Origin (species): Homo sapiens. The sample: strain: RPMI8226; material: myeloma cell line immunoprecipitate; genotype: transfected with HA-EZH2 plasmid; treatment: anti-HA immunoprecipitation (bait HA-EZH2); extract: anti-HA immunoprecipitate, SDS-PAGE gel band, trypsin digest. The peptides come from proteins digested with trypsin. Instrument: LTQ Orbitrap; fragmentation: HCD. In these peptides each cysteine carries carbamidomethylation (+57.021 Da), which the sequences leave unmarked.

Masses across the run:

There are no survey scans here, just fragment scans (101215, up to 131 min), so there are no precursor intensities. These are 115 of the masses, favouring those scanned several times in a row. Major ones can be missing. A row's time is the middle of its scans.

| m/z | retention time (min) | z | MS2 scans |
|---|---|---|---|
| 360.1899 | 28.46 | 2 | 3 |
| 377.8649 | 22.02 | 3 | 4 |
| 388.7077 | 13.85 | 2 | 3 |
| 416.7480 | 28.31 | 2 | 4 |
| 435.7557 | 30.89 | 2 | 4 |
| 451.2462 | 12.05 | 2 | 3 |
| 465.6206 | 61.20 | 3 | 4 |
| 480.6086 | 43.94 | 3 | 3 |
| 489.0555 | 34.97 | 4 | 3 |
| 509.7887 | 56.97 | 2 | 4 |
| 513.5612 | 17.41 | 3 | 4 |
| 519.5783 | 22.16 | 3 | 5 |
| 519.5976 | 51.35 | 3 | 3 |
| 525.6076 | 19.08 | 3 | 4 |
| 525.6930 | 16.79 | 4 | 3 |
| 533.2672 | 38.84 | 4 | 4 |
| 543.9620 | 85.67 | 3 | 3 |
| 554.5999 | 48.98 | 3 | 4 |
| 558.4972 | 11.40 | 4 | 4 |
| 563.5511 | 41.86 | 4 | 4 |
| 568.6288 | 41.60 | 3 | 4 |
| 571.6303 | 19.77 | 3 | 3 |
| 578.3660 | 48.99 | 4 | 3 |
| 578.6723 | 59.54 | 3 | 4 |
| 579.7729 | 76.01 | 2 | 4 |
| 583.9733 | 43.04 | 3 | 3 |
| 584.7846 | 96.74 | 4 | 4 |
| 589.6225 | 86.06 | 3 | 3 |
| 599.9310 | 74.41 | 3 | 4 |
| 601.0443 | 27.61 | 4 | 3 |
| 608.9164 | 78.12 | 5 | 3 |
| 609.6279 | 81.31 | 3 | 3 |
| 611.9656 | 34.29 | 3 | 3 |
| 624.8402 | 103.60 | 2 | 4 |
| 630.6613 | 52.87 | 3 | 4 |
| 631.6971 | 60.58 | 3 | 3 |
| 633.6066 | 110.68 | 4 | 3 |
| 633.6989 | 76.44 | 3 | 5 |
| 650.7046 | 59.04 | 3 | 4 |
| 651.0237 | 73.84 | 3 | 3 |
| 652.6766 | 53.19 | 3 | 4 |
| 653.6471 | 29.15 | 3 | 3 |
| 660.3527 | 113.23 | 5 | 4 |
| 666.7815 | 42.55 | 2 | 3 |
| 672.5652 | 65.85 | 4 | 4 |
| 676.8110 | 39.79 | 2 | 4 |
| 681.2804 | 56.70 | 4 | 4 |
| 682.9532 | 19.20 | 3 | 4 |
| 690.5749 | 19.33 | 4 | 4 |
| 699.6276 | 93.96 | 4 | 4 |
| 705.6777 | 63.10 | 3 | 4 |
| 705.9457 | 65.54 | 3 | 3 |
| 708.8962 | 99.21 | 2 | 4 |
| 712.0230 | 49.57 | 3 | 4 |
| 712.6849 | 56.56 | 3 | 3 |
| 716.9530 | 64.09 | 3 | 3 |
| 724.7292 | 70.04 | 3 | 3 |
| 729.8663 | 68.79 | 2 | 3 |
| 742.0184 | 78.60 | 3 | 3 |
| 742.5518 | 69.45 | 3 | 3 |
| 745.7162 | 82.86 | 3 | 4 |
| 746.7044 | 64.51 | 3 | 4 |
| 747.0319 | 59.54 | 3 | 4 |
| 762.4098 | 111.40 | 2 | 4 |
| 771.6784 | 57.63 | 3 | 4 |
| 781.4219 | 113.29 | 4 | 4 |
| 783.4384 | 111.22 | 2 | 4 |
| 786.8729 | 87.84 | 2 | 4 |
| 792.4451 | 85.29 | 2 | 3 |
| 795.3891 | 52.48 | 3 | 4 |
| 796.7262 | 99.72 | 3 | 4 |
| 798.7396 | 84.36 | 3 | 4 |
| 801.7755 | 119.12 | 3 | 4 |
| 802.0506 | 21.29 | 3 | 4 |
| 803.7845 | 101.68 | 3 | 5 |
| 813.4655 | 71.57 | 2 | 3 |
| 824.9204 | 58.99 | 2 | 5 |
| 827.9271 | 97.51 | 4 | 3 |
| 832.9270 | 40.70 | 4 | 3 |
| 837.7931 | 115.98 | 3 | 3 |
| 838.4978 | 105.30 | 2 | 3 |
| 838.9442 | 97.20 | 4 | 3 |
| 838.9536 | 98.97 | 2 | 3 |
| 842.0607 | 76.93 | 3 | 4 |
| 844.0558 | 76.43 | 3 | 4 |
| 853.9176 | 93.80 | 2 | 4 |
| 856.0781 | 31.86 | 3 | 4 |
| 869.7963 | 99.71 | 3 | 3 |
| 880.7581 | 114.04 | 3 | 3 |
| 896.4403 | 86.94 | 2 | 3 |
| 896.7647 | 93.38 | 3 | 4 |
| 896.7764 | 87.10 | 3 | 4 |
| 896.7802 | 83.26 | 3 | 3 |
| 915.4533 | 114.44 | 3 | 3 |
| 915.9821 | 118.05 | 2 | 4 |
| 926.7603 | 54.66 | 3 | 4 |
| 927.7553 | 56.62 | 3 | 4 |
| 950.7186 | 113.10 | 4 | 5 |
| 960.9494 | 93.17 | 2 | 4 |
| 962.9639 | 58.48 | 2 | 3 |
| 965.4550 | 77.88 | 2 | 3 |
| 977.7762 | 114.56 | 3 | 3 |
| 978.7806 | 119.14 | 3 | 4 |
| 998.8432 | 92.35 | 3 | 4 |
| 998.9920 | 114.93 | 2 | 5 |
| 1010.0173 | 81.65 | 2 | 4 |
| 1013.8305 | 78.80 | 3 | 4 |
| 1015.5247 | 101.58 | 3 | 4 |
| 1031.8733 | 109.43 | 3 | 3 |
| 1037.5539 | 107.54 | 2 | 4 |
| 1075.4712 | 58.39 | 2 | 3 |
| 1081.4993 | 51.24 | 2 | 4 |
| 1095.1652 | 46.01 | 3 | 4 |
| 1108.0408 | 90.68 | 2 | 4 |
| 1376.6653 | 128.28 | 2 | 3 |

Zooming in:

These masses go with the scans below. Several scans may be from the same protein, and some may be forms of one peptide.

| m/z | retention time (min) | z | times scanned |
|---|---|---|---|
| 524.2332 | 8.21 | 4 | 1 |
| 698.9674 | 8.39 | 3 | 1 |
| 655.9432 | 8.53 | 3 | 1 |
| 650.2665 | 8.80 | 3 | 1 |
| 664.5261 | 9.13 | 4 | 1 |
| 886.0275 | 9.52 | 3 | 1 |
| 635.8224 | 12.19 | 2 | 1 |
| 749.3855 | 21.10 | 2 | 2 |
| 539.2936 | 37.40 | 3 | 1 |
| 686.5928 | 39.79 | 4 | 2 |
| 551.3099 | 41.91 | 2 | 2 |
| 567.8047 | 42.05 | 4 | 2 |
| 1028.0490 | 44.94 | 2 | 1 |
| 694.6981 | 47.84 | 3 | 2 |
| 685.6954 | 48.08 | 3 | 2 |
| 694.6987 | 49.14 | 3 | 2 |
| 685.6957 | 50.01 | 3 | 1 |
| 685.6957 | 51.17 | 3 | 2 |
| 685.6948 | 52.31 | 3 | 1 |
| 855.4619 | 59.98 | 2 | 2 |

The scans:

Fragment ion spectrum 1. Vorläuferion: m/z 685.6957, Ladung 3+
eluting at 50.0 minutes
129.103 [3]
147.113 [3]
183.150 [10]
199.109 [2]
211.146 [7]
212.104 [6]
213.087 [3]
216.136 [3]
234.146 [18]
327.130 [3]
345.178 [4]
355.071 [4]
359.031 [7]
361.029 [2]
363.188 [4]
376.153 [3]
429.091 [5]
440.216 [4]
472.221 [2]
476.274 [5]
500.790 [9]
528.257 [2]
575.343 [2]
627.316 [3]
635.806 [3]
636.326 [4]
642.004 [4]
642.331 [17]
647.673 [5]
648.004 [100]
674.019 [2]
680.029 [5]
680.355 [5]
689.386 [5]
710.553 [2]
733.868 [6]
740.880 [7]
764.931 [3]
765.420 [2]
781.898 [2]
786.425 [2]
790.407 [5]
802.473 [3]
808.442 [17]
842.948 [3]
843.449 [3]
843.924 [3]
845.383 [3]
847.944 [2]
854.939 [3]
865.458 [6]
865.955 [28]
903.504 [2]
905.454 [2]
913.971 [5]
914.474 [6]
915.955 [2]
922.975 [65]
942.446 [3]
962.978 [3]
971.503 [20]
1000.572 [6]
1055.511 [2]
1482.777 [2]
Identified fragments: 129.103 (y1-H2O), 147.113 (y1), 183.150 (a2), 199.109 (int(TP)), 211.146 (b2), 212.104 (int(PN)), 216.136 (y2-H2O), 234.146 (y2), 327.130 (int(PNN[+0.9840])), 345.178 (y3-H2O), 363.188 (y3), 440.216 (b4), 476.274 (y4), 500.790 (y9++), 528.257 (b10++), 575.343 (y5), 627.316 (b12++), 648.004 (y18+++), 680.029 (precursor-NH3+++), 689.386 (y6), 740.880 (b14++), 764.931 (y14++), 781.898 (b15-NH3++), 790.407 (b15++), 802.473 (y7), 808.442 (y15++), 865.955 (y16++), 913.971 (y17-H2O++), 914.474 (y17-NH3++), 922.975 (y17++), 962.978 (y18-NH3++), 971.503 (y18++), 1000.572 (y9), 1055.511 (b10)
Sequence: LPNN[+0.9840]SSRPSTPTINVLESK
Posterior probability: 70%
Competing matches: LPN[+0.9840]NSSRPSTPTINVLESK - 30%
Too few site-determining ions to place the modification firmly.
Protein: Histone-lysine N-methyltransferase EZH2 (EZH2, Q15910)

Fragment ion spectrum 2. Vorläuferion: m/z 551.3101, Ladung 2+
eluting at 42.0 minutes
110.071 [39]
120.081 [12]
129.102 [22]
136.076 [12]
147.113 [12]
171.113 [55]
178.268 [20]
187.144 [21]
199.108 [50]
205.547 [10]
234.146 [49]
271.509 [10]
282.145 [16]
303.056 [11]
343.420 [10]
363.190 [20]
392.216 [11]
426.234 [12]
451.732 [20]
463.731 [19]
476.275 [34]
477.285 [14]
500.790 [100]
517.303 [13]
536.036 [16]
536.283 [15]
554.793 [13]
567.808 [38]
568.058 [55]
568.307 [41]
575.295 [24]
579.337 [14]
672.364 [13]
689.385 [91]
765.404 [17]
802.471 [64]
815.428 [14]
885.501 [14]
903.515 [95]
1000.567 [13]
Identified fragments: 129.102 (y1-H2O), 147.113 (y1), 171.113 (a2), 199.108 (b2), 234.146 (y2), 282.145 (b3-H2O), 363.190 (y3), 426.234 (int(PTIN)), 476.275 (y4), 500.790 (y9++), 672.364 (y6-NH3), 689.385 (y6), 802.471 (y7), 885.501 (y8-H2O), 903.515 (y8), 1000.567 (y9)
Sequence: TPTINVLESK
Posterior probability: 99%
Competing matches: n/a
Protein: Histone-lysine N-methyltransferase EZH2 (EZH2, Q15910)

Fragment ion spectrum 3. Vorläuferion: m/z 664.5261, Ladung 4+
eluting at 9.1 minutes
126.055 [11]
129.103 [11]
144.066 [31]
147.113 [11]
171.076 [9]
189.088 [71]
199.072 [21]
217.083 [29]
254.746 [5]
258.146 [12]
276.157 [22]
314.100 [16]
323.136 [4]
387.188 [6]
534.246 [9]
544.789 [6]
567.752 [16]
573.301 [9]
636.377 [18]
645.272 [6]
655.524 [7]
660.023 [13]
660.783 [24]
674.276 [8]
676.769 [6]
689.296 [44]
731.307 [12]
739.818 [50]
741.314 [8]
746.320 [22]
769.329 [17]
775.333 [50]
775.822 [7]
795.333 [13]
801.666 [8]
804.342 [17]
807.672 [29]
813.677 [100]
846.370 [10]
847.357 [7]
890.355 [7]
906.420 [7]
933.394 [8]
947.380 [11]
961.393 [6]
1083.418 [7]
Identified fragments: 129.103 (y1-H2O), 147.113 (y1), 189.088 (a2), 199.072 (b2-H2O), 217.083 (b2), 258.146 (y2-H2O), 276.157 (y2), 314.100 (b3-H2O), 387.188 (y3-H2O), 534.246 (y4), 567.752 (y9++), 645.272 (y5-H2O), 660.023 (precursor-H2O++++), 660.783 (y11++), 689.296 (y12++), 731.307 (y13-NH3++), 739.818 (y13++), 746.320 (y20+++), 775.333 (y21+++), 795.333 (y14-H2O++), 804.342 (y14++), 813.677 (y22+++), 847.357 (y23+++), 890.355 (b8), 906.420 (y7), 947.380 (b9)
Sequence: DTDSDREAGTETGGENNDKEEEEK
Posterior probability: 99%
Competing matches: n/a
Protein: Histone-lysine N-methyltransferase EZH2 (EZH2, Q15910)

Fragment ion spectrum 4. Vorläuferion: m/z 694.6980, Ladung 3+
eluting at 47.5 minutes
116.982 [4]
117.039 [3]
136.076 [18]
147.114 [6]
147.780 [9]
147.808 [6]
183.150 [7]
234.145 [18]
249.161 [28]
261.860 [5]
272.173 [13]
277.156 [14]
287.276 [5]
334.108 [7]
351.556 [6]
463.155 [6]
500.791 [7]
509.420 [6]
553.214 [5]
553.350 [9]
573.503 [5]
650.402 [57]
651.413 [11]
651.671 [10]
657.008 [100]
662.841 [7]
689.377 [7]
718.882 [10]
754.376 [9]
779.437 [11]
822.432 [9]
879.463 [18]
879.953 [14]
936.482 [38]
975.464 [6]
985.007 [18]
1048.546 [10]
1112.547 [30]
Identified fragments: 147.114 (y1), 183.150 (a2), 234.145 (y2), 500.791 (y9++), 657.008 (y18+++), 689.377 (y6), 754.376 (b14++), 822.432 (y15++), 879.463 (y16++), 936.482 (y17++), 985.007 (y18++)
Sequence: LPNNS[+27.9949]SRPSTPTINVLESK
Posterior probability: 25%
Competing matches: LPNNSS[+27.9949]RPSTPTINVLESK - 25%; LPNNSSRPS[+27.9949]TPTINVLESK - 25%; LPNNSSRPST[+27.9949]PTINVLESK - 10%
Too few site-determining ions to place the modification firmly.
Protein: Histone-lysine N-methyltransferase EZH2 (EZH2, Q15910)

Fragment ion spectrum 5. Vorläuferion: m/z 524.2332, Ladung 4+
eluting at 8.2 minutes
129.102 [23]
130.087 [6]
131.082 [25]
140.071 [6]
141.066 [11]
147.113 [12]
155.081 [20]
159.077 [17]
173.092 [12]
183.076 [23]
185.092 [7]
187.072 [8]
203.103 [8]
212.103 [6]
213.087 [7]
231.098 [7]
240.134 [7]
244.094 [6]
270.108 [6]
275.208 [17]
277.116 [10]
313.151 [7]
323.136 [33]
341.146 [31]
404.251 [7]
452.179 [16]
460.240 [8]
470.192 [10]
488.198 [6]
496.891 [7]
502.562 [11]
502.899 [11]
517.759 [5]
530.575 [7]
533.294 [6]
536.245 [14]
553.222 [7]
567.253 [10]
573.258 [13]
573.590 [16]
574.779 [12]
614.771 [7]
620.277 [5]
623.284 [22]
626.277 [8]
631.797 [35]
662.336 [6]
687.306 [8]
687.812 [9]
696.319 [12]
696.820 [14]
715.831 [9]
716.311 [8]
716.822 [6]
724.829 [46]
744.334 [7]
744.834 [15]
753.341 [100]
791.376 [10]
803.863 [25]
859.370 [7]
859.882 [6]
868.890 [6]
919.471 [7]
Identified fragments: 129.102 (y1-H2O), 130.087 (y1-NH3), 131.082 (int(GT-CO)), 141.066 (int(GT-H2O)), 147.113 (y1), 159.077 (int(GT)), 173.092 (a2), 183.076 (b2-H2O), 187.072 (int(GE)), 203.103 (int(TE-CO)), 213.087 (int(TE-H2O)), 231.098 (int(TE)), 244.094 (int(EN)), 275.208 (y2), 341.146 (b4-H2O), 404.251 (y3), 460.240 (y7++), 470.192 (b5-H2O), 488.198 (b5), 502.562 (y13+++), 502.899 (y13+++ isotope), 517.759 (y8++), 533.294 (y4), 536.245 (y14+++), 574.779 (y9++), 623.284 (y10-NH3++), 631.797 (y10++), 662.336 (y5), 687.812 (y11-NH3++), 696.319 (y11++), 696.820 (y11++ isotope), 715.831 (y12-H2O++), 716.311 (y12-NH3++), 724.829 (y12++), 744.334 (y13-H2O++), 744.834 (y13-NH3++), 753.341 (y13++), 791.376 (y6), 803.863 (y14++), 919.471 (y7)
Sequence: EAGTETGGENNDKEEEEKK
Posterior probability: 99%
Competing matches: n/a
Protein: Histone-lysine N-methyltransferase EZH2 (EZH2, Q15910)

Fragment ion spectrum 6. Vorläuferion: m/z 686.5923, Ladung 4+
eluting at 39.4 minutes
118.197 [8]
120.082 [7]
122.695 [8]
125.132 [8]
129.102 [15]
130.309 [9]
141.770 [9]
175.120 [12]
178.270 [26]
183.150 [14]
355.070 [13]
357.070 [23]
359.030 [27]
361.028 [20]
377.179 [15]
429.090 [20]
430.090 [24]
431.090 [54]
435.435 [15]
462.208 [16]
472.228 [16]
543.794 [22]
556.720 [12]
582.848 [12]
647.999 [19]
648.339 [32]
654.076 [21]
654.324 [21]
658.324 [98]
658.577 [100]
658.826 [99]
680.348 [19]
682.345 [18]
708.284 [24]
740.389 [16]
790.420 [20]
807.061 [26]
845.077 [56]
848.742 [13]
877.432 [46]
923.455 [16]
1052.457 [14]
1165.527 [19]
Identified fragments: 175.120 (y1), 183.150 (a2), 377.179 (y3), 462.208 (y8++), 658.324 (y24++++), 658.577 (y24++++ isotope), 658.826 (y24++++ 2nd isotope), 682.345 (precursor-NH3++++), 708.284 (y6), 740.389 (b14++), 807.061 (y22+++), 845.077 (y23+++), 877.432 (y24+++), 1052.457 (y9), 1165.527 (y10)
Sequence: LPNNSSRPSTPTINVLESKDTDSDR
Posterior probability: 90%
Competing matches: n/a
Protein: Histone-lysine N-methyltransferase EZH2 (EZH2, Q15910)

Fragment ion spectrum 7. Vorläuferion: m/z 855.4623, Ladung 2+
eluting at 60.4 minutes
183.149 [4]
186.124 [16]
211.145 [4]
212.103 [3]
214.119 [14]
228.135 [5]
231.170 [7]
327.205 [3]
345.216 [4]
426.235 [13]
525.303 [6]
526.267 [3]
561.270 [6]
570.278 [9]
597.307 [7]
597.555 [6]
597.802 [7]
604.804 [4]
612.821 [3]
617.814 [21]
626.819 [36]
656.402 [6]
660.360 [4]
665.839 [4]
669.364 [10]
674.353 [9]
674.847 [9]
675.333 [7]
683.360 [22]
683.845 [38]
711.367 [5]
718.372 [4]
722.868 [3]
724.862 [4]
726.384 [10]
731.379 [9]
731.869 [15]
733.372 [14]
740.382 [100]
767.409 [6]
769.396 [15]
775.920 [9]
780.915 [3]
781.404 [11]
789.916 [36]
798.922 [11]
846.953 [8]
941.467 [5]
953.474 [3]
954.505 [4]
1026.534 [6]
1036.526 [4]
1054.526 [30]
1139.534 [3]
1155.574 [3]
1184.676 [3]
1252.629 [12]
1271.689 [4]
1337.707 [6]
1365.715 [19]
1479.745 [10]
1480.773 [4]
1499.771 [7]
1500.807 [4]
Identified fragments: 183.149 (a2), 186.124 (int(NV-CO)), 211.145 (b2), 212.103 (int(PN)), 214.119 (int(NV)), 228.135 (int(IN)), 231.170 (y2), 327.205 (y3-H2O), 345.216 (y3), 426.235 (int(PTIN)), 525.303 (int(PTINV)), 526.267 (b5), 617.814 (b12-H2O++), 626.819 (b12++), 656.402 (y6), 674.353 (b13-H2O++), 674.847 (b13-NH3++), 683.360 (b13++), 731.379 (b14-H2O++), 731.869 (b14-NH3++), 740.382 (b14++), 769.396 (b7), 780.915 (b15-H2O++), 781.404 (b15-NH3++), 789.916 (b15++), 798.922 (y15++), 846.953 (precursor-NH3++), 953.474 (b9), 1026.534 (a10), 1036.526 (b10-H2O), 1054.526 (b10), 1184.676 (y11), 1252.629 (b12), 1271.689 (y12), 1365.715 (b13), 1479.745 (b14), 1499.771 (y14)
Sequence: LPNNSSRPSTPTINVL
Posterior probability: 99%
Competing matches: n/a
Protein: Histone-lysine N-methyltransferase EZH2 (EZH2, Q15910)

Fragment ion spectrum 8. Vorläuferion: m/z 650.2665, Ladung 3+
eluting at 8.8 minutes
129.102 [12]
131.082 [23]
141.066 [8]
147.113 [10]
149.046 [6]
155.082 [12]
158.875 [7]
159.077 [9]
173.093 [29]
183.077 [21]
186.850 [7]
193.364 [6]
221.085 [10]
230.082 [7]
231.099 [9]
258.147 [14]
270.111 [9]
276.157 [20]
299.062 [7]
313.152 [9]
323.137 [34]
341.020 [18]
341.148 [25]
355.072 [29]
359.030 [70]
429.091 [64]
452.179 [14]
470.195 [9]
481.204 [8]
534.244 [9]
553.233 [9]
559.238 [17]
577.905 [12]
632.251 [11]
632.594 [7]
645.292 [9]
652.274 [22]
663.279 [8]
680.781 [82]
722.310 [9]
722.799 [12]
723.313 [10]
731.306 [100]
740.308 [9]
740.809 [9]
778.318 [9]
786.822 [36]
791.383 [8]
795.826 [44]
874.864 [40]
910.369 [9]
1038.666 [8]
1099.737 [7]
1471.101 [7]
Identified fragments: 129.102 (y1-H2O), 131.082 (int(GT-CO)), 141.066 (int(GT-H2O)), 147.113 (y1), 159.077 (int(GT)), 173.093 (a2), 183.077 (b2-H2O), 231.099 (int(TE)), 258.147 (y2-H2O), 276.157 (y2), 323.137 (y5-H2O++), 341.148 (b4-H2O), 470.195 (b5-H2O), 534.244 (y4), 559.238 (y9++), 652.274 (y11++), 663.279 (y5), 680.781 (y12++), 722.799 (y13-NH3++), 731.306 (y13++), 786.822 (y14-H2O++), 791.383 (y6), 795.826 (y14++), 874.864 (y16++)
Sequence: EAGTETGGEN[-17.0265]NDKEEEEK
Posterior probability: 35%
Competing matches: EAGTETGGENN[-17.0265]DKEEEEK - 35%
Too few site-determining ions to place the modification firmly.
Protein: Histone-lysine N-methyltransferase EZH2 (EZH2, Q15910), if the peptide is right

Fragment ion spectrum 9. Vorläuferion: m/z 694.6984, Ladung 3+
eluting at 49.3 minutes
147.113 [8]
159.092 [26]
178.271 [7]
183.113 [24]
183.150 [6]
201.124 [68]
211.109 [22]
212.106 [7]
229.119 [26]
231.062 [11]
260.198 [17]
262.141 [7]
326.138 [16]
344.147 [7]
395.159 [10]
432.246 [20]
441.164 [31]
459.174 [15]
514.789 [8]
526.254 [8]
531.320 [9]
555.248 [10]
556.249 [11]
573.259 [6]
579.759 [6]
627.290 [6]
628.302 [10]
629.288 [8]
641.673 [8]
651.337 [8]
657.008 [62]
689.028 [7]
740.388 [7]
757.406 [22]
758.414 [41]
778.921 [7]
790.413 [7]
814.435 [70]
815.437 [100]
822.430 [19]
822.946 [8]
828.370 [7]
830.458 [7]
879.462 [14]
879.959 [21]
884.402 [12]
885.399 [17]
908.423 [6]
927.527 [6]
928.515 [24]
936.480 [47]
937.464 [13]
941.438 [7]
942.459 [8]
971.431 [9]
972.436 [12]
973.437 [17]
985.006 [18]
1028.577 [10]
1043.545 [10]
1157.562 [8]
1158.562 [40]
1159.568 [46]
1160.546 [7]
Compared with scan 7, this peptide measures about 372.16 Da heavier. The peaks in common include that scan's b5 and b14++. Shifted by that mass, divided by the ion's charge: scan 7's y6 to 1028.577 (y9 here), y15++ to 985.006 (y18++ here).
Identified fragments: 147.113 (y1), 183.150 (a2), 262.141 (y2), 514.789 (y9++), 526.254 (b5), 657.008 (y18+++), 689.028 (precursor-NH3+++), 740.388 (b14++), 778.921 (y14++), 822.430 (y15++), 830.458 (y7), 879.462 (y16++), 879.959 (y16++ isotope), 936.480 (y17++), 985.006 (y18++), 1028.577 (y9)
Sequence: LPNNSSRPSTPTINVLES[+27.9949]K
Posterior probability: 90%
Competing matches: n/a
Protein: Histone-lysine N-methyltransferase EZH2 (EZH2, Q15910)

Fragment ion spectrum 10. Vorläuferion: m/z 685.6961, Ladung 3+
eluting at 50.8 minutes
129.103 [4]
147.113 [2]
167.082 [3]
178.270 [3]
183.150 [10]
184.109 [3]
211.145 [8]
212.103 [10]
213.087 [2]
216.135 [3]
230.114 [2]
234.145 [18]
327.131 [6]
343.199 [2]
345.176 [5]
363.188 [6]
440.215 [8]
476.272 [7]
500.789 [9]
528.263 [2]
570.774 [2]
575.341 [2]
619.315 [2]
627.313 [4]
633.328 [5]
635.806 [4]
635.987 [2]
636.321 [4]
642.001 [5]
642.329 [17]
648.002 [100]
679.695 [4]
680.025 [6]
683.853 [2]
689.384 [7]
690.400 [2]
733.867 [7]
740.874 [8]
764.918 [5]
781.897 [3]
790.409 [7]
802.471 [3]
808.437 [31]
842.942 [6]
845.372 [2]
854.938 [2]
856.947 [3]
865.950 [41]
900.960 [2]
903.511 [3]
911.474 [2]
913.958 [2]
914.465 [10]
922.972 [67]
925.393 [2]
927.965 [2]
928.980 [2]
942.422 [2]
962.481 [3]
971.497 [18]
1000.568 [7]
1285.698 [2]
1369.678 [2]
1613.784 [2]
Compared with scan 9, this peptide measures about 27.01 Da lighter. Recurring here: that scan's y1. Shifted by that mass, divided by the ion's charge: scan 9's y16++ to 865.950, y17++ to 922.972, y18++ to 971.497, y18+++ to 648.002.
Identified fragments: 129.103 (y1-H2O), 147.113 (y1), 183.150 (a2), 184.109 (int(PN-CO)), 211.145 (b2), 212.103 (int(PN)), 216.135 (y2-H2O), 234.145 (y2), 327.131 (int(PNN[+0.9840])), 345.176 (y3-H2O), 363.188 (y3), 440.215 (b4), 476.272 (y4), 500.789 (y9++), 528.263 (b10++), 575.341 (y5), 627.313 (b12++), 648.002 (y18+++), 679.695 (precursor-H2O+++), 680.025 (precursor-NH3+++), 683.853 (b13++), 689.384 (y6), 740.874 (b14++), 764.918 (y14++), 781.897 (b15-NH3++), 790.409 (b15++), 802.471 (y7), 808.437 (y15++), 856.947 (y16-H2O++), 865.950 (y16++), 903.511 (y8), 911.474 (b17++), 914.465 (y17-NH3++), 922.972 (y17++), 971.497 (y18++), 1000.568 (y9), 1285.698 (y12)
Sequence: LPNN[+0.9840]SSRPSTPTINVLESK
Posterior probability: 95%
Competing matches: n/a
Protein: Histone-lysine N-methyltransferase EZH2 (EZH2, Q15910)

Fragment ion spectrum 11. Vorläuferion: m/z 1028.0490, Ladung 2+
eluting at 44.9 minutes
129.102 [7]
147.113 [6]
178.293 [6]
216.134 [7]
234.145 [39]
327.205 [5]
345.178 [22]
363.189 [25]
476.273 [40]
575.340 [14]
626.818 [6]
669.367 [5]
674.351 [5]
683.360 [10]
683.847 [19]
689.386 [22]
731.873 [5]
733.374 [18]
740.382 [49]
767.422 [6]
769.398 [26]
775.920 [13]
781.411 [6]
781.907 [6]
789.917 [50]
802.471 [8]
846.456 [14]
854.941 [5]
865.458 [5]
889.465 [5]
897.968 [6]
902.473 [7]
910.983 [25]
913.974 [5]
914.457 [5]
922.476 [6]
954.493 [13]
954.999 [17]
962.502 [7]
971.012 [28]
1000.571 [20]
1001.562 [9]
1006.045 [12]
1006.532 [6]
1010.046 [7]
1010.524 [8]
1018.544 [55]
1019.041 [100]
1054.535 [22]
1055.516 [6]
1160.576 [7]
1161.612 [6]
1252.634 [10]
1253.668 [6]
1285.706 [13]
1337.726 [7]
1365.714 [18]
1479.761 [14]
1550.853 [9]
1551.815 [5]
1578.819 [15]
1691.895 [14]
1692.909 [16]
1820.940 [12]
Identified fragments: 129.102 (y1-H2O), 147.113 (y1), 216.134 (y2-H2O), 234.145 (y2), 327.205 (int(INV)), 345.178 (y3-H2O), 363.189 (y3), 476.273 (y4), 575.340 (y5), 626.818 (b12++), 674.351 (b13-H2O++), 683.360 (b13++), 689.386 (y6), 731.873 (b14-NH3++), 740.382 (b14++), 769.398 (b7), 781.411 (b15-NH3++), 781.907 (b15-NH3++ isotope), 789.917 (b15++), 802.471 (y7), 846.456 (b16++), 865.458 (y16++), 902.473 (b17-NH3++), 910.983 (b17++), 913.974 (y17-NH3++), 922.476 (y17++), 954.493 (b18++), 954.999 (b18++ isotope), 962.502 (y18-NH3++), 971.012 (y18++), 1000.571 (y9), 1018.544 (precursor-H2O++), 1019.041 (precursor-NH3++), 1054.535 (b10), 1252.634 (b12), 1285.706 (y12), 1337.726 (a13), 1365.714 (b13), 1479.761 (b14), 1578.819 (b15), 1691.895 (b16), 1692.909 (b16 isotope), 1820.940 (b17)
Sequence: LPNNSSRPSTPTINVLESK selected as M+1
Posterior probability: 99%
Competing matches: n/a
Protein: Histone-lysine N-methyltransferase EZH2 (EZH2, Q15910)

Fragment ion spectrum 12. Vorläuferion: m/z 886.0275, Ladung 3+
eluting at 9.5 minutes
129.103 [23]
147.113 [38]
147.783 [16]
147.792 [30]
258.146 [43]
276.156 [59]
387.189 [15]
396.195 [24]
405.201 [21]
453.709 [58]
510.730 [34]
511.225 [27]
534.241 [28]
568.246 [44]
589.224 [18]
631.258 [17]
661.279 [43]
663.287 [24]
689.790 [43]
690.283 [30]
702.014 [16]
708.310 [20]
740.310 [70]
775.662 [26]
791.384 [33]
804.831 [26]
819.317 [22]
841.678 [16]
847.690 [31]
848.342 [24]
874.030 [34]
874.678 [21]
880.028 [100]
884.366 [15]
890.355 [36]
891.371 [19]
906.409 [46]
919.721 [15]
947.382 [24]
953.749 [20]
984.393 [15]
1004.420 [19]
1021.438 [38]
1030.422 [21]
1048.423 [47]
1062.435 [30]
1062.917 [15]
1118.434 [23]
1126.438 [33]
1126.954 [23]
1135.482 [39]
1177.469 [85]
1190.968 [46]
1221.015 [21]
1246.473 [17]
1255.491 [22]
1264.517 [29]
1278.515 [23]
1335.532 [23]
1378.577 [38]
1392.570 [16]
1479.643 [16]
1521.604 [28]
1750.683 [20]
Against scan 3, the neutral mass is about 0.99 Da heavier. The peaks in common include that scan's b8, b9, y1, y2, y4 and y7. Shifted by that mass, divided by the ion's charge: that scan's y9++ to 568.246, y11++ to 661.279, y12++ to 689.790, y13++ to 740.310, y14++ to 804.831.
Identified fragments: 129.103 (y1-H2O), 147.113 (y1), 258.146 (y2-H2O), 276.156 (y2), 387.189 (y3-H2O), 396.195 (y6++), 405.201 (y3), 453.709 (y7++), 511.225 (y8++), 534.241 (y4), 568.246 (y9++), 631.258 (b12-NH3++), 661.279 (y11++), 663.287 (y5), 689.790 (y12++), 690.283 (b6), 740.310 (y13++), 775.662 (y21+++), 791.384 (y6), 804.831 (y14++), 819.317 (b7), 847.690 (y23+++), 880.028 (precursor-H2O+++), 890.355 (b8), 906.409 (y7), 947.382 (b9), 1004.420 (y8-NH3), 1021.438 (y8), 1030.422 (b10-H2O), 1048.423 (b10), 1126.438 (b21++), 1135.482 (y9), 1177.469 (b11), 1190.968 (b22++), 1246.473 (b23-H2O++), 1255.491 (b23++), 1264.517 (y10), 1278.515 (b12), 1335.532 (b13), 1378.577 (y12), 1392.570 (b14), 1521.604 (b15), 1750.683 (b17)
Sequence: DTDSDREAGTETGGENN[+0.9840]DKEEEEK
Posterior probability: 95%
Competing matches: n/a
Protein: Histone-lysine N-methyltransferase EZH2 (EZH2, Q15910)

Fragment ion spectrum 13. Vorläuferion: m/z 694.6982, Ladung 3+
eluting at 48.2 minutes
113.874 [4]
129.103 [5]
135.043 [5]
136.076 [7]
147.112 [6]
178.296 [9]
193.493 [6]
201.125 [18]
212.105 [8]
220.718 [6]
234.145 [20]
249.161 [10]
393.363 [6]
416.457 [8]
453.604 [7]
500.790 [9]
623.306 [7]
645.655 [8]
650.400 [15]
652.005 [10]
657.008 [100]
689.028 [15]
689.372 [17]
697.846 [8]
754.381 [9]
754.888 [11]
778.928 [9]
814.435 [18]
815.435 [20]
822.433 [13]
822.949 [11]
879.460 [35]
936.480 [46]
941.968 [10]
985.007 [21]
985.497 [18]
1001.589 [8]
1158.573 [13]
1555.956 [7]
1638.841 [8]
Identified fragments: 129.103 (y1-H2O), 147.112 (y1), 234.145 (y2), 500.790 (y9++), 657.008 (y18+++), 689.028 (precursor-NH3+++), 754.381 (b14++), 754.888 (b14++ isotope), 778.928 (y14++), 822.433 (y15++), 879.460 (y16++), 936.480 (y17++), 985.007 (y18++)
Sequence: LPNNSS[+27.9949]RPSTPTINVLESK
Posterior probability: 30%
Competing matches: LPNNSSRPS[+27.9949]TPTINVLESK - 30%; LPNNSSRPST[+27.9949]PTINVLESK - 15%; LPNNS[+27.9949]SRPSTPTINVLESK - 10%
Too few site-determining ions to place the modification firmly.
Protein: Histone-lysine N-methyltransferase EZH2 (EZH2, Q15910)

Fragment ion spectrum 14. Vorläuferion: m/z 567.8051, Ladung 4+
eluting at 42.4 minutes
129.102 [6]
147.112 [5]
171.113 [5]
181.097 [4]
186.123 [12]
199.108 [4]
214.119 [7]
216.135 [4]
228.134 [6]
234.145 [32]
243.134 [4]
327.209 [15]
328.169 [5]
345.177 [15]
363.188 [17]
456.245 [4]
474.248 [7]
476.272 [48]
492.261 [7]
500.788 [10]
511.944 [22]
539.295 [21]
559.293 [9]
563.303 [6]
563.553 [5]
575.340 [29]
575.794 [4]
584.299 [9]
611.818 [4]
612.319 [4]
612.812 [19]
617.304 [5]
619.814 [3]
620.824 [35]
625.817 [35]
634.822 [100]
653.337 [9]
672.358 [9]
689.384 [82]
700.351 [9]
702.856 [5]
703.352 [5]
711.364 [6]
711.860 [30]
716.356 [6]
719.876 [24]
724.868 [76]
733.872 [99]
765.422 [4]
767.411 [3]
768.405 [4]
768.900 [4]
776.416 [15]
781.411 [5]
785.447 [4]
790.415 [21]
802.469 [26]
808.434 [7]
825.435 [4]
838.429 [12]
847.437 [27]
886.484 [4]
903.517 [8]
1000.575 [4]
Against scan 10, this peptide measures about 213.12 Da heavier. Shared peaks include that scan's y4, y5, y6, y7, y8, y9, y9++ and y15++. Moved by the same mass, divided by the ion's charge: that scan's b4 to 653.337 (b6 here), b10++ to 634.822 (b12++ here), b12++ to 733.872 (b14++ here), b13++ to 790.415 (b15++ here), b14++ to 847.437 (b16++ here).
Identified fragments: 129.102 (y1-H2O), 147.112 (y1), 171.113 (int(TP-CO)), 181.097 (int(TP-H2O)), 186.123 (int(NV-CO)), 199.108 (int(TP)), 214.119 (int(NV)), 216.135 (y2-H2O), 228.134 (int(IN)), 234.145 (y2), 243.134 (int(LE)), 345.177 (y3-H2O), 363.188 (y3), 456.245 (int(NVLE)), 476.272 (y4), 492.261 (b9++), 500.788 (y9++), 539.295 (b5), 563.303 (precursor-H2O++++), 563.553 (precursor-NH3++++), 575.340 (y5), 584.299 (b11++), 625.817 (b12-H2O++), 634.822 (b12++), 653.337 (b6), 672.358 (y6-NH3), 689.384 (y6), 724.868 (b14-H2O++), 733.872 (b14++), 781.411 (b15-H2O++), 785.447 (y7-NH3), 790.415 (b15++), 802.469 (y7), 808.434 (y15++), 838.429 (b16-H2O++), 847.437 (b16++), 886.484 (y8-NH3), 903.517 (y8), 1000.575 (y9)
Sequence: GRLPN[+0.9840]NSSRPSTPTINVLESK
Posterior probability: 90%
Competing matches: n/a
Protein: Histone-lysine N-methyltransferase EZH2 (EZH2, Q15910)

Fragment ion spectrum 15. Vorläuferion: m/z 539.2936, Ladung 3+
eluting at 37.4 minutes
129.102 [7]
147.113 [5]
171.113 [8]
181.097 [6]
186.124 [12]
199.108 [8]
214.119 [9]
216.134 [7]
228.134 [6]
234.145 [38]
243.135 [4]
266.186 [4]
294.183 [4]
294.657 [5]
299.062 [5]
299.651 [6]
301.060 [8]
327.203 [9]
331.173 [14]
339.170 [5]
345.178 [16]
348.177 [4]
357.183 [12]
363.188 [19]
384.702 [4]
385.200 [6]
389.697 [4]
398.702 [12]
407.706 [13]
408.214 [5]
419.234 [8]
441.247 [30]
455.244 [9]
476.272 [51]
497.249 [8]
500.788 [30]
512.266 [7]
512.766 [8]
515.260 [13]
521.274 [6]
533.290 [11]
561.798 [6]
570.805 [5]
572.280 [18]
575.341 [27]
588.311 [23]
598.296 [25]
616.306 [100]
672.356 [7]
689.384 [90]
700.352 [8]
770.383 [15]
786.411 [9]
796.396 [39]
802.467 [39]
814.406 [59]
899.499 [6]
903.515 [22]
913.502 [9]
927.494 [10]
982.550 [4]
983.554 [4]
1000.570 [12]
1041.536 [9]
Compared with scan 2, this peptide measures about 514.25 Da heavier. The peaks in common include that scan's y2, y3, y4, y6, y7, y8, y9 and y9++.
Identified fragments: 129.102 (y1-H2O), 147.113 (y1), 171.113 (int(TP-CO)), 181.097 (int(TP-H2O)), 186.124 (int(NV-CO)), 199.108 (int(TP)), 214.119 (int(NV)), 216.134 (y2-H2O), 228.134 (int(IN)), 234.145 (y2), 243.135 (int(LE)), 299.651 (b6-H2O++), 327.203 (int(INV)), 331.173 (b3), 345.178 (y3-H2O), 348.177 (b7-H2O++), 357.183 (b7++), 363.188 (y3), 398.702 (b8-H2O++), 407.706 (b8++), 455.244 (b9-H2O++), 476.272 (y4), 497.249 (b5-H2O), 500.788 (y9++), 512.266 (b10-H2O++), 512.766 (b10-H2O++ isotope), 515.260 (b5), 521.274 (b10++), 533.290 (precursor-H2O+++), 561.798 (b11-H2O++), 570.805 (b11++), 575.341 (y5), 588.311 (a6), 598.296 (b6-H2O), 616.306 (b6), 672.356 (y6-NH3), 689.384 (y6), 786.411 (a8), 796.396 (b8-H2O), 802.467 (y7), 814.406 (b8), 899.499 (a9), 903.515 (y8), 927.494 (b9), 982.550 (y9-H2O), 983.554 (y9-H2O isotope), 1000.570 (y9), 1041.536 (b10)
Sequence: SSRPSTPTINVLESK
Posterior probability: 99%
Competing matches: n/a
Protein: Histone-lysine N-methyltransferase EZH2 (EZH2, Q15910)

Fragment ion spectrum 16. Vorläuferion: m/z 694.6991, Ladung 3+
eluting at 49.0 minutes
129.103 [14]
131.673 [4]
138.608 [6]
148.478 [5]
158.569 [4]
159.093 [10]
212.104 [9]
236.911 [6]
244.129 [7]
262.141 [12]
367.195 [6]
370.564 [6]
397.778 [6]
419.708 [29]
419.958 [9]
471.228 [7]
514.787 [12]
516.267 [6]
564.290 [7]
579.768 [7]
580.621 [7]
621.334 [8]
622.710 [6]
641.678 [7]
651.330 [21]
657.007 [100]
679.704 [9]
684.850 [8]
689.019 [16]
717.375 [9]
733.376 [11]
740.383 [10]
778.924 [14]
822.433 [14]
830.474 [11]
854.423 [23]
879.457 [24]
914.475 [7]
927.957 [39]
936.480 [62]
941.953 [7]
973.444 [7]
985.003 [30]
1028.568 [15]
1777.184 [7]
The same precursor as scan 9 and at about the same time. Shared peaks include scan 9's y9, y9++, y14++, y15++, y16++, y17++, y18++ and y18+++.
Identified fragments: 129.103 (y1-H2O), 212.104 (int(PN)), 244.129 (y2-H2O), 262.141 (y2), 514.787 (y9++), 657.007 (y18+++), 689.019 (precursor-NH3+++), 717.375 (y6), 740.383 (b14++), 778.924 (y14++), 822.433 (y15++), 830.474 (y7), 879.457 (y16++), 914.475 (y8-NH3), 927.957 (y17-NH3++), 936.480 (y17++), 985.003 (y18++), 1028.568 (y9)
Sequence: LPNNSSRPSTPTINVLES[+27.9949]K
Posterior probability: 90%
Competing matches: n/a
Protein: Histone-lysine N-methyltransferase EZH2 (EZH2, Q15910)

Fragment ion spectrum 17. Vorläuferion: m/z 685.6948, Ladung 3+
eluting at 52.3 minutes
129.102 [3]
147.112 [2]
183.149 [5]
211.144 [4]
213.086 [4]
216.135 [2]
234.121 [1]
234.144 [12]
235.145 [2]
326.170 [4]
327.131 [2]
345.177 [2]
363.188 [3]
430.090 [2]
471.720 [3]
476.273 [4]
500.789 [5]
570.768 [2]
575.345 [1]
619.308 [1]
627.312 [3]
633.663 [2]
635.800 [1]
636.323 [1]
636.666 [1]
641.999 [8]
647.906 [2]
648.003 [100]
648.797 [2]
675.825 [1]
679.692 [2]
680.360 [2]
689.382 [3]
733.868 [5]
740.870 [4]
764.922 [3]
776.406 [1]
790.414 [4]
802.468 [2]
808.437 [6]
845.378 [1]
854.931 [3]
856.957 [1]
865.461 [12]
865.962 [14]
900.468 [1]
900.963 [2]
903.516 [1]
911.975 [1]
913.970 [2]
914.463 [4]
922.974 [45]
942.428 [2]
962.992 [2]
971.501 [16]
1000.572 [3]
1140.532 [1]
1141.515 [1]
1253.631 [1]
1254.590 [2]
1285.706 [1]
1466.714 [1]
Same precursor as scan 10, but 2 min later. A modification may sit on another residue here, which would move the fragments between the two sites. Shared peaks include scan 10's y9, y9++, y12, y14++, y15++, y17++, y18++ and y18+++.
Identified fragments: 129.102 (y1-H2O), 147.112 (y1), 183.149 (a2), 211.144 (b2), 213.086 (int(PN[+0.9840])), 216.135 (y2-H2O), 234.144 (y2), 326.170 (b3), 327.131 (int(PN[+0.9840]N)), 345.177 (y3-H2O), 363.188 (y3), 476.273 (y4), 500.789 (y9++), 575.345 (y5), 627.312 (b12++), 648.003 (y18+++), 679.692 (precursor-H2O+++), 689.382 (y6), 740.870 (b14++), 764.922 (y14++), 790.414 (b15++), 802.468 (y7), 808.437 (y15++), 865.461 (y16++), 865.962 (y16++ isotope), 903.516 (y8), 913.970 (y17-H2O++), 914.463 (y17-NH3++), 922.974 (y17++), 962.992 (y18-NH3++), 971.501 (y18++), 1000.572 (y9), 1285.706 (y12)
Sequence: LPN[+0.9840]NSSRPSTPTINVLESK
Posterior probability: 95%
Competing matches: LPNN[+0.9840]SSRPSTPTINVLESK - 5%
Too few site-determining ions to place the modification firmly.
Protein: Histone-lysine N-methyltransferase EZH2 (EZH2, Q15910)

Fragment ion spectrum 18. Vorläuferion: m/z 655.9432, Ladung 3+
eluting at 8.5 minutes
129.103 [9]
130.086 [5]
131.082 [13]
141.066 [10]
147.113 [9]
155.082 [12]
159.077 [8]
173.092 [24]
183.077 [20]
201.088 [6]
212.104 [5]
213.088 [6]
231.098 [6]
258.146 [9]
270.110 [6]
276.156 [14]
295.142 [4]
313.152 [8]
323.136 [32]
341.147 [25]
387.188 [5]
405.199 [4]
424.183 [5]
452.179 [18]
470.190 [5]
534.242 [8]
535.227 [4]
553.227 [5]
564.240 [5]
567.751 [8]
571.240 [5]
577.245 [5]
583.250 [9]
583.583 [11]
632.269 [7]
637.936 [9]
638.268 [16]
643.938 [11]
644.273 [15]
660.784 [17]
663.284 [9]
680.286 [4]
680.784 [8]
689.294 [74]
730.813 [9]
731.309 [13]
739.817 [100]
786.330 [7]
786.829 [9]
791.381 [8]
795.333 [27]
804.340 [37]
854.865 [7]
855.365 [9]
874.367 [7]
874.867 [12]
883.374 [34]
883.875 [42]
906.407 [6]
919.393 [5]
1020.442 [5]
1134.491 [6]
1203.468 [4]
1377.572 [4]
Relative to scan 5, this peptide measures about 128.10 Da lighter. Recurring here: that scan's y1. Shifted by that mass: that scan's y3 to 276.156 (y2 here), y4 to 405.199 (y3 here), y5 to 534.242 (y4 here), y6 to 663.284 (y5 here), y7 to 791.381 (y6 here).
Identified fragments: 129.103 (y1-H2O), 130.086 (y1-NH3), 131.082 (int(GT-CO)), 141.066 (int(GT-H2O)), 147.113 (y1), 159.077 (int(GT)), 173.092 (a2), 183.077 (b2-H2O), 201.088 (b2), 213.088 (int(TE-H2O)), 231.098 (int(TE)), 258.146 (y2-H2O), 276.156 (y2), 341.147 (b4-H2O), 387.188 (y3-H2O), 405.199 (y3), 470.190 (b5-H2O), 534.242 (y4), 567.751 (y9++), 571.240 (b6-H2O), 632.269 (y10++), 660.784 (y11++), 663.284 (y5), 680.286 (y12-H2O++), 680.784 (y12-NH3++), 689.294 (y12++), 730.813 (y13-H2O++), 731.309 (y13-NH3++), 739.817 (y13++), 791.381 (y6), 795.333 (y14-H2O++), 804.340 (y14++), 854.865 (y15++), 855.365 (y15++ isotope), 874.367 (y16-H2O++), 874.867 (y16-NH3++), 883.374 (y16++), 883.875 (y16++ isotope), 906.407 (y7), 1020.442 (y8), 1134.491 (y9), 1377.572 (y12)
Sequence: EAGTETGGENNDKEEEEK
Posterior probability: 99%
Competing matches: n/a
Protein: Histone-lysine N-methyltransferase EZH2 (EZH2, Q15910)

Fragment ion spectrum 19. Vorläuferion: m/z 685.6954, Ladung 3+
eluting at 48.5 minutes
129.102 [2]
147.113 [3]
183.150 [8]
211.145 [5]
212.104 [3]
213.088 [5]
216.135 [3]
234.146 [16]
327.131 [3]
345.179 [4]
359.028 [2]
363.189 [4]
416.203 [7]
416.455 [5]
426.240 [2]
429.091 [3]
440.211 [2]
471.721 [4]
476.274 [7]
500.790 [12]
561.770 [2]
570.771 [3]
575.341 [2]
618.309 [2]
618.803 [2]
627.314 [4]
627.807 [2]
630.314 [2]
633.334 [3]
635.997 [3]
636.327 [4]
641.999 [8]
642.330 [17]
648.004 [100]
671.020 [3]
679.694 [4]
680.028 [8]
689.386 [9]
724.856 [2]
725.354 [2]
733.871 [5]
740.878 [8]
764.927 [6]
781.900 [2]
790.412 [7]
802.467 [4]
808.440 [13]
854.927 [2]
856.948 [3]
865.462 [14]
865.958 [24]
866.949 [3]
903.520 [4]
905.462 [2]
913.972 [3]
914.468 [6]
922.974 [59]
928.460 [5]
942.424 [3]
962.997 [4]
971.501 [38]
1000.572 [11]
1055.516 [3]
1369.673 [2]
Same precursor as scan 17, but 4 min earlier. Shared peaks include that scan's y9, y9++, y14++, y15++, y16++, y17++, y18++ and y18+++.
Identified fragments: 129.102 (y1-H2O), 147.113 (y1), 183.150 (a2), 211.145 (b2), 213.088 (int(PN[+0.9840])), 216.135 (y2-H2O), 234.146 (y2), 327.131 (int(PN[+0.9840]N)), 345.179 (y3-H2O), 363.189 (y3), 440.211 (b4), 476.274 (y4), 500.790 (y9++), 575.341 (y5), 618.309 (b12-H2O++), 618.803 (b12-NH3++), 627.314 (b12++), 648.004 (y18+++), 679.694 (precursor-H2O+++), 680.028 (precursor-NH3+++), 689.386 (y6), 740.878 (b14++), 764.927 (y14++), 781.900 (b15-NH3++), 790.412 (b15++), 802.467 (y7), 808.440 (y15++), 856.948 (y16-NH3++), 865.462 (y16++), 865.958 (y16++ isotope), 903.520 (y8), 913.972 (y17-H2O++), 914.468 (y17-NH3++), 922.974 (y17++), 962.997 (y18-NH3++), 971.501 (y18++), 1000.572 (y9), 1055.516 (b10)
Sequence: LPN[+0.9840]NSSRPSTPTINVLESK
Posterior probability: 65%
Competing matches: LPNN[+0.9840]SSRPSTPTINVLESK - 30%
Too few site-determining ions to place the modification firmly.
Protein: Histone-lysine N-methyltransferase EZH2 (EZH2, Q15910)

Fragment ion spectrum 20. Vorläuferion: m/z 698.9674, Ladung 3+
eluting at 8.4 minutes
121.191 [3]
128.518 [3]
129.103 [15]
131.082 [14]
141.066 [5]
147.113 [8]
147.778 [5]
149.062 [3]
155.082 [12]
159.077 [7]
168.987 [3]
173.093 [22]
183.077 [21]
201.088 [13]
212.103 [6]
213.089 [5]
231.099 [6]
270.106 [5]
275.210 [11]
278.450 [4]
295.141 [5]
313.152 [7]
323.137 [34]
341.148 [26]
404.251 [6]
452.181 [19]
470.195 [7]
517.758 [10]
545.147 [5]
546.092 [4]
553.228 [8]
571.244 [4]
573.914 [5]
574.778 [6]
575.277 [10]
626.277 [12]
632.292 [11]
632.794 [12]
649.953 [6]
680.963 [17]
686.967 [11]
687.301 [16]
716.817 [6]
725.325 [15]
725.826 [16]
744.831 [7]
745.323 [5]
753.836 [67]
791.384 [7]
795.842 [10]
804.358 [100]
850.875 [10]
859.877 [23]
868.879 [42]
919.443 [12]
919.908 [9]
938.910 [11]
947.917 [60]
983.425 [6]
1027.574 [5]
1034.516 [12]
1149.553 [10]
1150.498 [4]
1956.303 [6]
Relative to scan 5, this peptide measures about 0.98 Da heavier. The peaks in common include that scan's y1, y2, y3, y6 and y8++. Moved by the same mass, divided by the ion's charge: that scan's y9++ to 575.277, y10++ to 632.292, y12++ to 725.325, y13++ to 753.836, y14++ to 804.358.
Identified fragments: 129.103 (y1-H2O), 131.082 (int(GT-CO)), 141.066 (int(GT-H2O)), 147.113 (y1), 159.077 (int(GT)), 173.093 (a2), 183.077 (b2-H2O), 201.088 (b2), 213.089 (int(TE-H2O)), 231.099 (int(TE)), 275.210 (y2), 341.148 (b4-H2O), 404.251 (y3), 470.195 (b5-H2O), 517.758 (y8++), 571.244 (b6-H2O), 575.277 (y9++), 632.292 (y10++), 632.794 (y10++ isotope), 716.817 (y12-NH3++), 725.325 (y12++), 725.826 (y12++ isotope), 744.831 (y13-H2O++), 745.323 (y13-NH3++), 753.836 (y13++), 791.384 (y6), 795.842 (y14-NH3++), 804.358 (y14++), 859.877 (y15-H2O++), 868.879 (y15++), 938.910 (y17-H2O++), 947.917 (y17++), 983.425 (y18++), 1034.516 (y8)
Sequence: EAGTETGGENN[+0.9840]DKEEEEKK
Posterior probability: 75%
Competing matches: EAGTETGGEN[+0.9840]NDKEEEEKK - 25%
Too few site-determining ions to place the modification firmly.
Protein: Histone-lysine N-methyltransferase EZH2 (EZH2, Q15910)

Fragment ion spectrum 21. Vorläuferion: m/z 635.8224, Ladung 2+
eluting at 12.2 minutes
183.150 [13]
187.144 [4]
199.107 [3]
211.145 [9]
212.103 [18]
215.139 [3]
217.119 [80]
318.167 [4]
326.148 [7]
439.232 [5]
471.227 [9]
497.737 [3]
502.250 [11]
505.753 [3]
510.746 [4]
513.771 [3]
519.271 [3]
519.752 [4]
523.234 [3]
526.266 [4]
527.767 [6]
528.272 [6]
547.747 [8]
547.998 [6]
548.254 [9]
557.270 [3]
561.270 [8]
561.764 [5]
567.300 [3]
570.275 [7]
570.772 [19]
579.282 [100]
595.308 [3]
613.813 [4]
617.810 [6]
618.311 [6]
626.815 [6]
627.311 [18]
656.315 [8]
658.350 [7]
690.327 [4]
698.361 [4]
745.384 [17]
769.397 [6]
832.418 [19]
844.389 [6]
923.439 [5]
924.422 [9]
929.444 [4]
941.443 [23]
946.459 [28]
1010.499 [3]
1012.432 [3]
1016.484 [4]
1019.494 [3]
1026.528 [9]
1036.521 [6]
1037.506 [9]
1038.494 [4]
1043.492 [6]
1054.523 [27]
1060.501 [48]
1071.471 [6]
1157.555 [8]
Relative to scan 7, the neutral mass is about 439.28 Da lighter. Recurring here: scan 7's b2, b5, b7 and b10. Moved by the same mass, divided by the ion's charge: scan 7's y6 to 217.119 (y2 here), y11 to 745.384 (y7 here), y12 to 832.418 (y8 here), y14 to 1060.501 (y10 here), y15++ to 579.282 (y11++ here).
Identified fragments: 183.150 (a2), 199.107 (y2-H2O), 211.145 (b2), 212.103 (int(PN)), 217.119 (y2), 318.167 (y3), 326.148 (int(PNN)), 439.232 (b4), 502.250 (y5), 526.266 (b5), 527.767 (b10++), 528.272 (b10++ isotope), 570.275 (y11-H2O++), 570.772 (y11-NH3++), 579.282 (y11++), 626.815 (precursor-H2O++), 627.311 (precursor-NH3++), 656.315 (int(PNNSSR)), 658.350 (y6), 745.384 (y7), 769.397 (b7), 832.418 (y8), 946.459 (y9), 1026.528 (a10), 1036.521 (b10-H2O), 1037.506 (b10-NH3), 1054.523 (b10), 1060.501 (y10), 1157.555 (y11)
Sequence: LPNNSSRPSTPT
Posterior probability: 99%
Competing matches: n/a
Protein: Histone-lysine N-methyltransferase EZH2 (EZH2, Q15910)

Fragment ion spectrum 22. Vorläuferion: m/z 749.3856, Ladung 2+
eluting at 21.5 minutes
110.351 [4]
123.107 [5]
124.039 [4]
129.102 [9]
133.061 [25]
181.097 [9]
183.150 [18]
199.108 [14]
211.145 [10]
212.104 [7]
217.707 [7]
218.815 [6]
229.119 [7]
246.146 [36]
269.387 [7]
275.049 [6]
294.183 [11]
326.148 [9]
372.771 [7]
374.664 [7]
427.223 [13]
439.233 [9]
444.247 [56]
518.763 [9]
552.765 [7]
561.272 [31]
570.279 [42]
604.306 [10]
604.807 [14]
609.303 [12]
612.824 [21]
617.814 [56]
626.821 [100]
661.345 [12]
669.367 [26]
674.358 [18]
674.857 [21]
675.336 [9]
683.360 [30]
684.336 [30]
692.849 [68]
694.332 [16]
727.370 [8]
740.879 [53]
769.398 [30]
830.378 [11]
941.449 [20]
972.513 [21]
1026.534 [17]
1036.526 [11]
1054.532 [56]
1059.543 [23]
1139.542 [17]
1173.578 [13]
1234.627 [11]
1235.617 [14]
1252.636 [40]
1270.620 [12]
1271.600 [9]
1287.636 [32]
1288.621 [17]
Relative to scan 7, this peptide measures about 212.15 Da lighter. Recurring here: scan 7's b2, b7, b10, b12, b12++ and b13++. Moved by the same mass: that scan's y3 to 133.061 (y1 here), y6 to 444.247 (y4 here), y11 to 972.513 (y9 here), y12 to 1059.543 (y10 here), y14 to 1287.636 (y12 here).
Identified fragments: 133.061 (y1), 181.097 (int(TP-H2O)), 183.150 (a2), 199.108 (int(TP)), 211.145 (b2), 212.104 (int(PN)), 229.119 (y2-NH3), 246.146 (y2), 326.148 (int(PNN)), 427.223 (y4-NH3), 439.233 (b4), 444.247 (y4), 518.763 (b10-H2O++), 617.814 (b12-H2O++), 626.821 (b12++), 674.358 (b13-H2O++), 674.857 (b13-NH3++), 683.360 (b13++), 684.336 (y13-NH3++), 692.849 (y13++), 740.879 (precursor-NH3++), 769.398 (b7), 972.513 (y9), 1026.534 (a10), 1036.526 (b10-H2O), 1054.532 (b10), 1059.543 (y10), 1173.578 (y11), 1234.627 (b12-H2O), 1235.617 (b12-NH3), 1252.636 (b12), 1270.620 (y12-NH3), 1287.636 (y12)
Sequence: LPNNSSRPSTPTIN
Posterior probability: 99%
Competing matches: n/a
Protein: Histone-lysine N-methyltransferase EZH2 (EZH2, Q15910)

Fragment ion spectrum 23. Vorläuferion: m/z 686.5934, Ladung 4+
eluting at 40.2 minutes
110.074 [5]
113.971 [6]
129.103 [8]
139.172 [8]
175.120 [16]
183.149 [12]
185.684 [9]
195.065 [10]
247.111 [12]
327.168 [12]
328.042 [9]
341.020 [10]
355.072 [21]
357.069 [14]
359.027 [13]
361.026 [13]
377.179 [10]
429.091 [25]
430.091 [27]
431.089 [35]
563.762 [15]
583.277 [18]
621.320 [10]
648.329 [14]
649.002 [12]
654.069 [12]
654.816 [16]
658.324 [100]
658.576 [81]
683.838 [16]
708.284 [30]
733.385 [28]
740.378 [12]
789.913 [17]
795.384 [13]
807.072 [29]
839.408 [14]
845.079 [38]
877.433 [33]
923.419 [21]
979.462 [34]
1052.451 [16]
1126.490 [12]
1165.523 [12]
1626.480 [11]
Same precursor as scan 6. Recurring here: that scan's y3, y6, y9, y10, y22+++, y23+++, y24+++ and y24++++.
Identified fragments: 175.120 (y1), 183.149 (a2), 377.179 (y3), 583.277 (y10++), 658.324 (y24++++), 658.576 (y24++++ isotope), 708.284 (y6), 740.378 (b14++), 789.913 (b15++), 807.072 (y22+++), 845.079 (y23+++), 877.433 (y24+++), 923.419 (y8), 979.462 (y18-NH3++), 1052.451 (y9), 1165.523 (y10)
Sequence: LPNNSSRPSTPTINVLESKDTDSDR
Posterior probability: 90%
Competing matches: n/a
Protein: Histone-lysine N-methyltransferase EZH2 (EZH2, Q15910)

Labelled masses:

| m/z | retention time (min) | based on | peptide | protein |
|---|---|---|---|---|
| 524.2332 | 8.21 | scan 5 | EAGTETGGENNDKEEEEKK | EZH2 |
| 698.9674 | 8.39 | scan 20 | EAGTETGGENN[+0.9840]DKEEEEKK (site uncertain) | EZH2 |
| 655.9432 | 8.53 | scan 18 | EAGTETGGENNDKEEEEK | EZH2 |
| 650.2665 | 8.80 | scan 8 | EAGTETGGEN[-17.0265]NDKEEEEK (only a guess) | EZH2, if the peptide is right |
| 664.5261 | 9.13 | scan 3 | DTDSDREAGTETGGENNDKEEEEK | EZH2 |
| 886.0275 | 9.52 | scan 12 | DTDSDREAGTETGGENN[+0.9840]DKEEEEK | EZH2 |
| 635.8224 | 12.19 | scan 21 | LPNNSSRPSTPT | EZH2 |
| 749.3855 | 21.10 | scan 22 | LPNNSSRPSTPTIN | EZH2 |
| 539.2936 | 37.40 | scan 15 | SSRPSTPTINVLESK | EZH2 |
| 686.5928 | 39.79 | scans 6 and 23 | LPNNSSRPSTPTINVLESKDTDSDR | EZH2 |
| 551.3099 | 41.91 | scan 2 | TPTINVLESK | EZH2 |
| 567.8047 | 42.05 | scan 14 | GRLPN[+0.9840]NSSRPSTPTINVLESK | EZH2 |
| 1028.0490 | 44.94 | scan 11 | LPNNSSRPSTPTINVLESK selected as M+1 | EZH2 |
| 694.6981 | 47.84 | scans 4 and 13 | LPNNSS[+27.9949]RPSTPTINVLESK (site uncertain) | EZH2 |
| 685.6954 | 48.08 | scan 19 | LPN[+0.9840]NSSRPSTPTINVLESK (site uncertain) | EZH2 |
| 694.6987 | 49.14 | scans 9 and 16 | LPNNSSRPSTPTINVLES[+27.9949]K | EZH2 |
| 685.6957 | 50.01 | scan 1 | LPNN[+0.9840]SSRPSTPTINVLESK (site uncertain) | EZH2 |
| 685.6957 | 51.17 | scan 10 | LPNN[+0.9840]SSRPSTPTINVLESK | EZH2 |
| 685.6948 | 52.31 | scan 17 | LPN[+0.9840]NSSRPSTPTINVLESK (site uncertain) | EZH2 |
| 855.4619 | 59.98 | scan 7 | LPNNSSRPSTPTINVL | EZH2 |

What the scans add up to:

- Scans 1, 2, 3, 4, 5, 6, 7, 9, 10, 11, 12, 13, 14, 15, 16, 17, 18, 19, 20, 21, 22 and 23: 11 peptides of Histone-lysine N-methyltransferase EZH2 (EZH2, Q15910). These scans cover residues 356-401 of its 746 residues. Scan 8 may belong here too.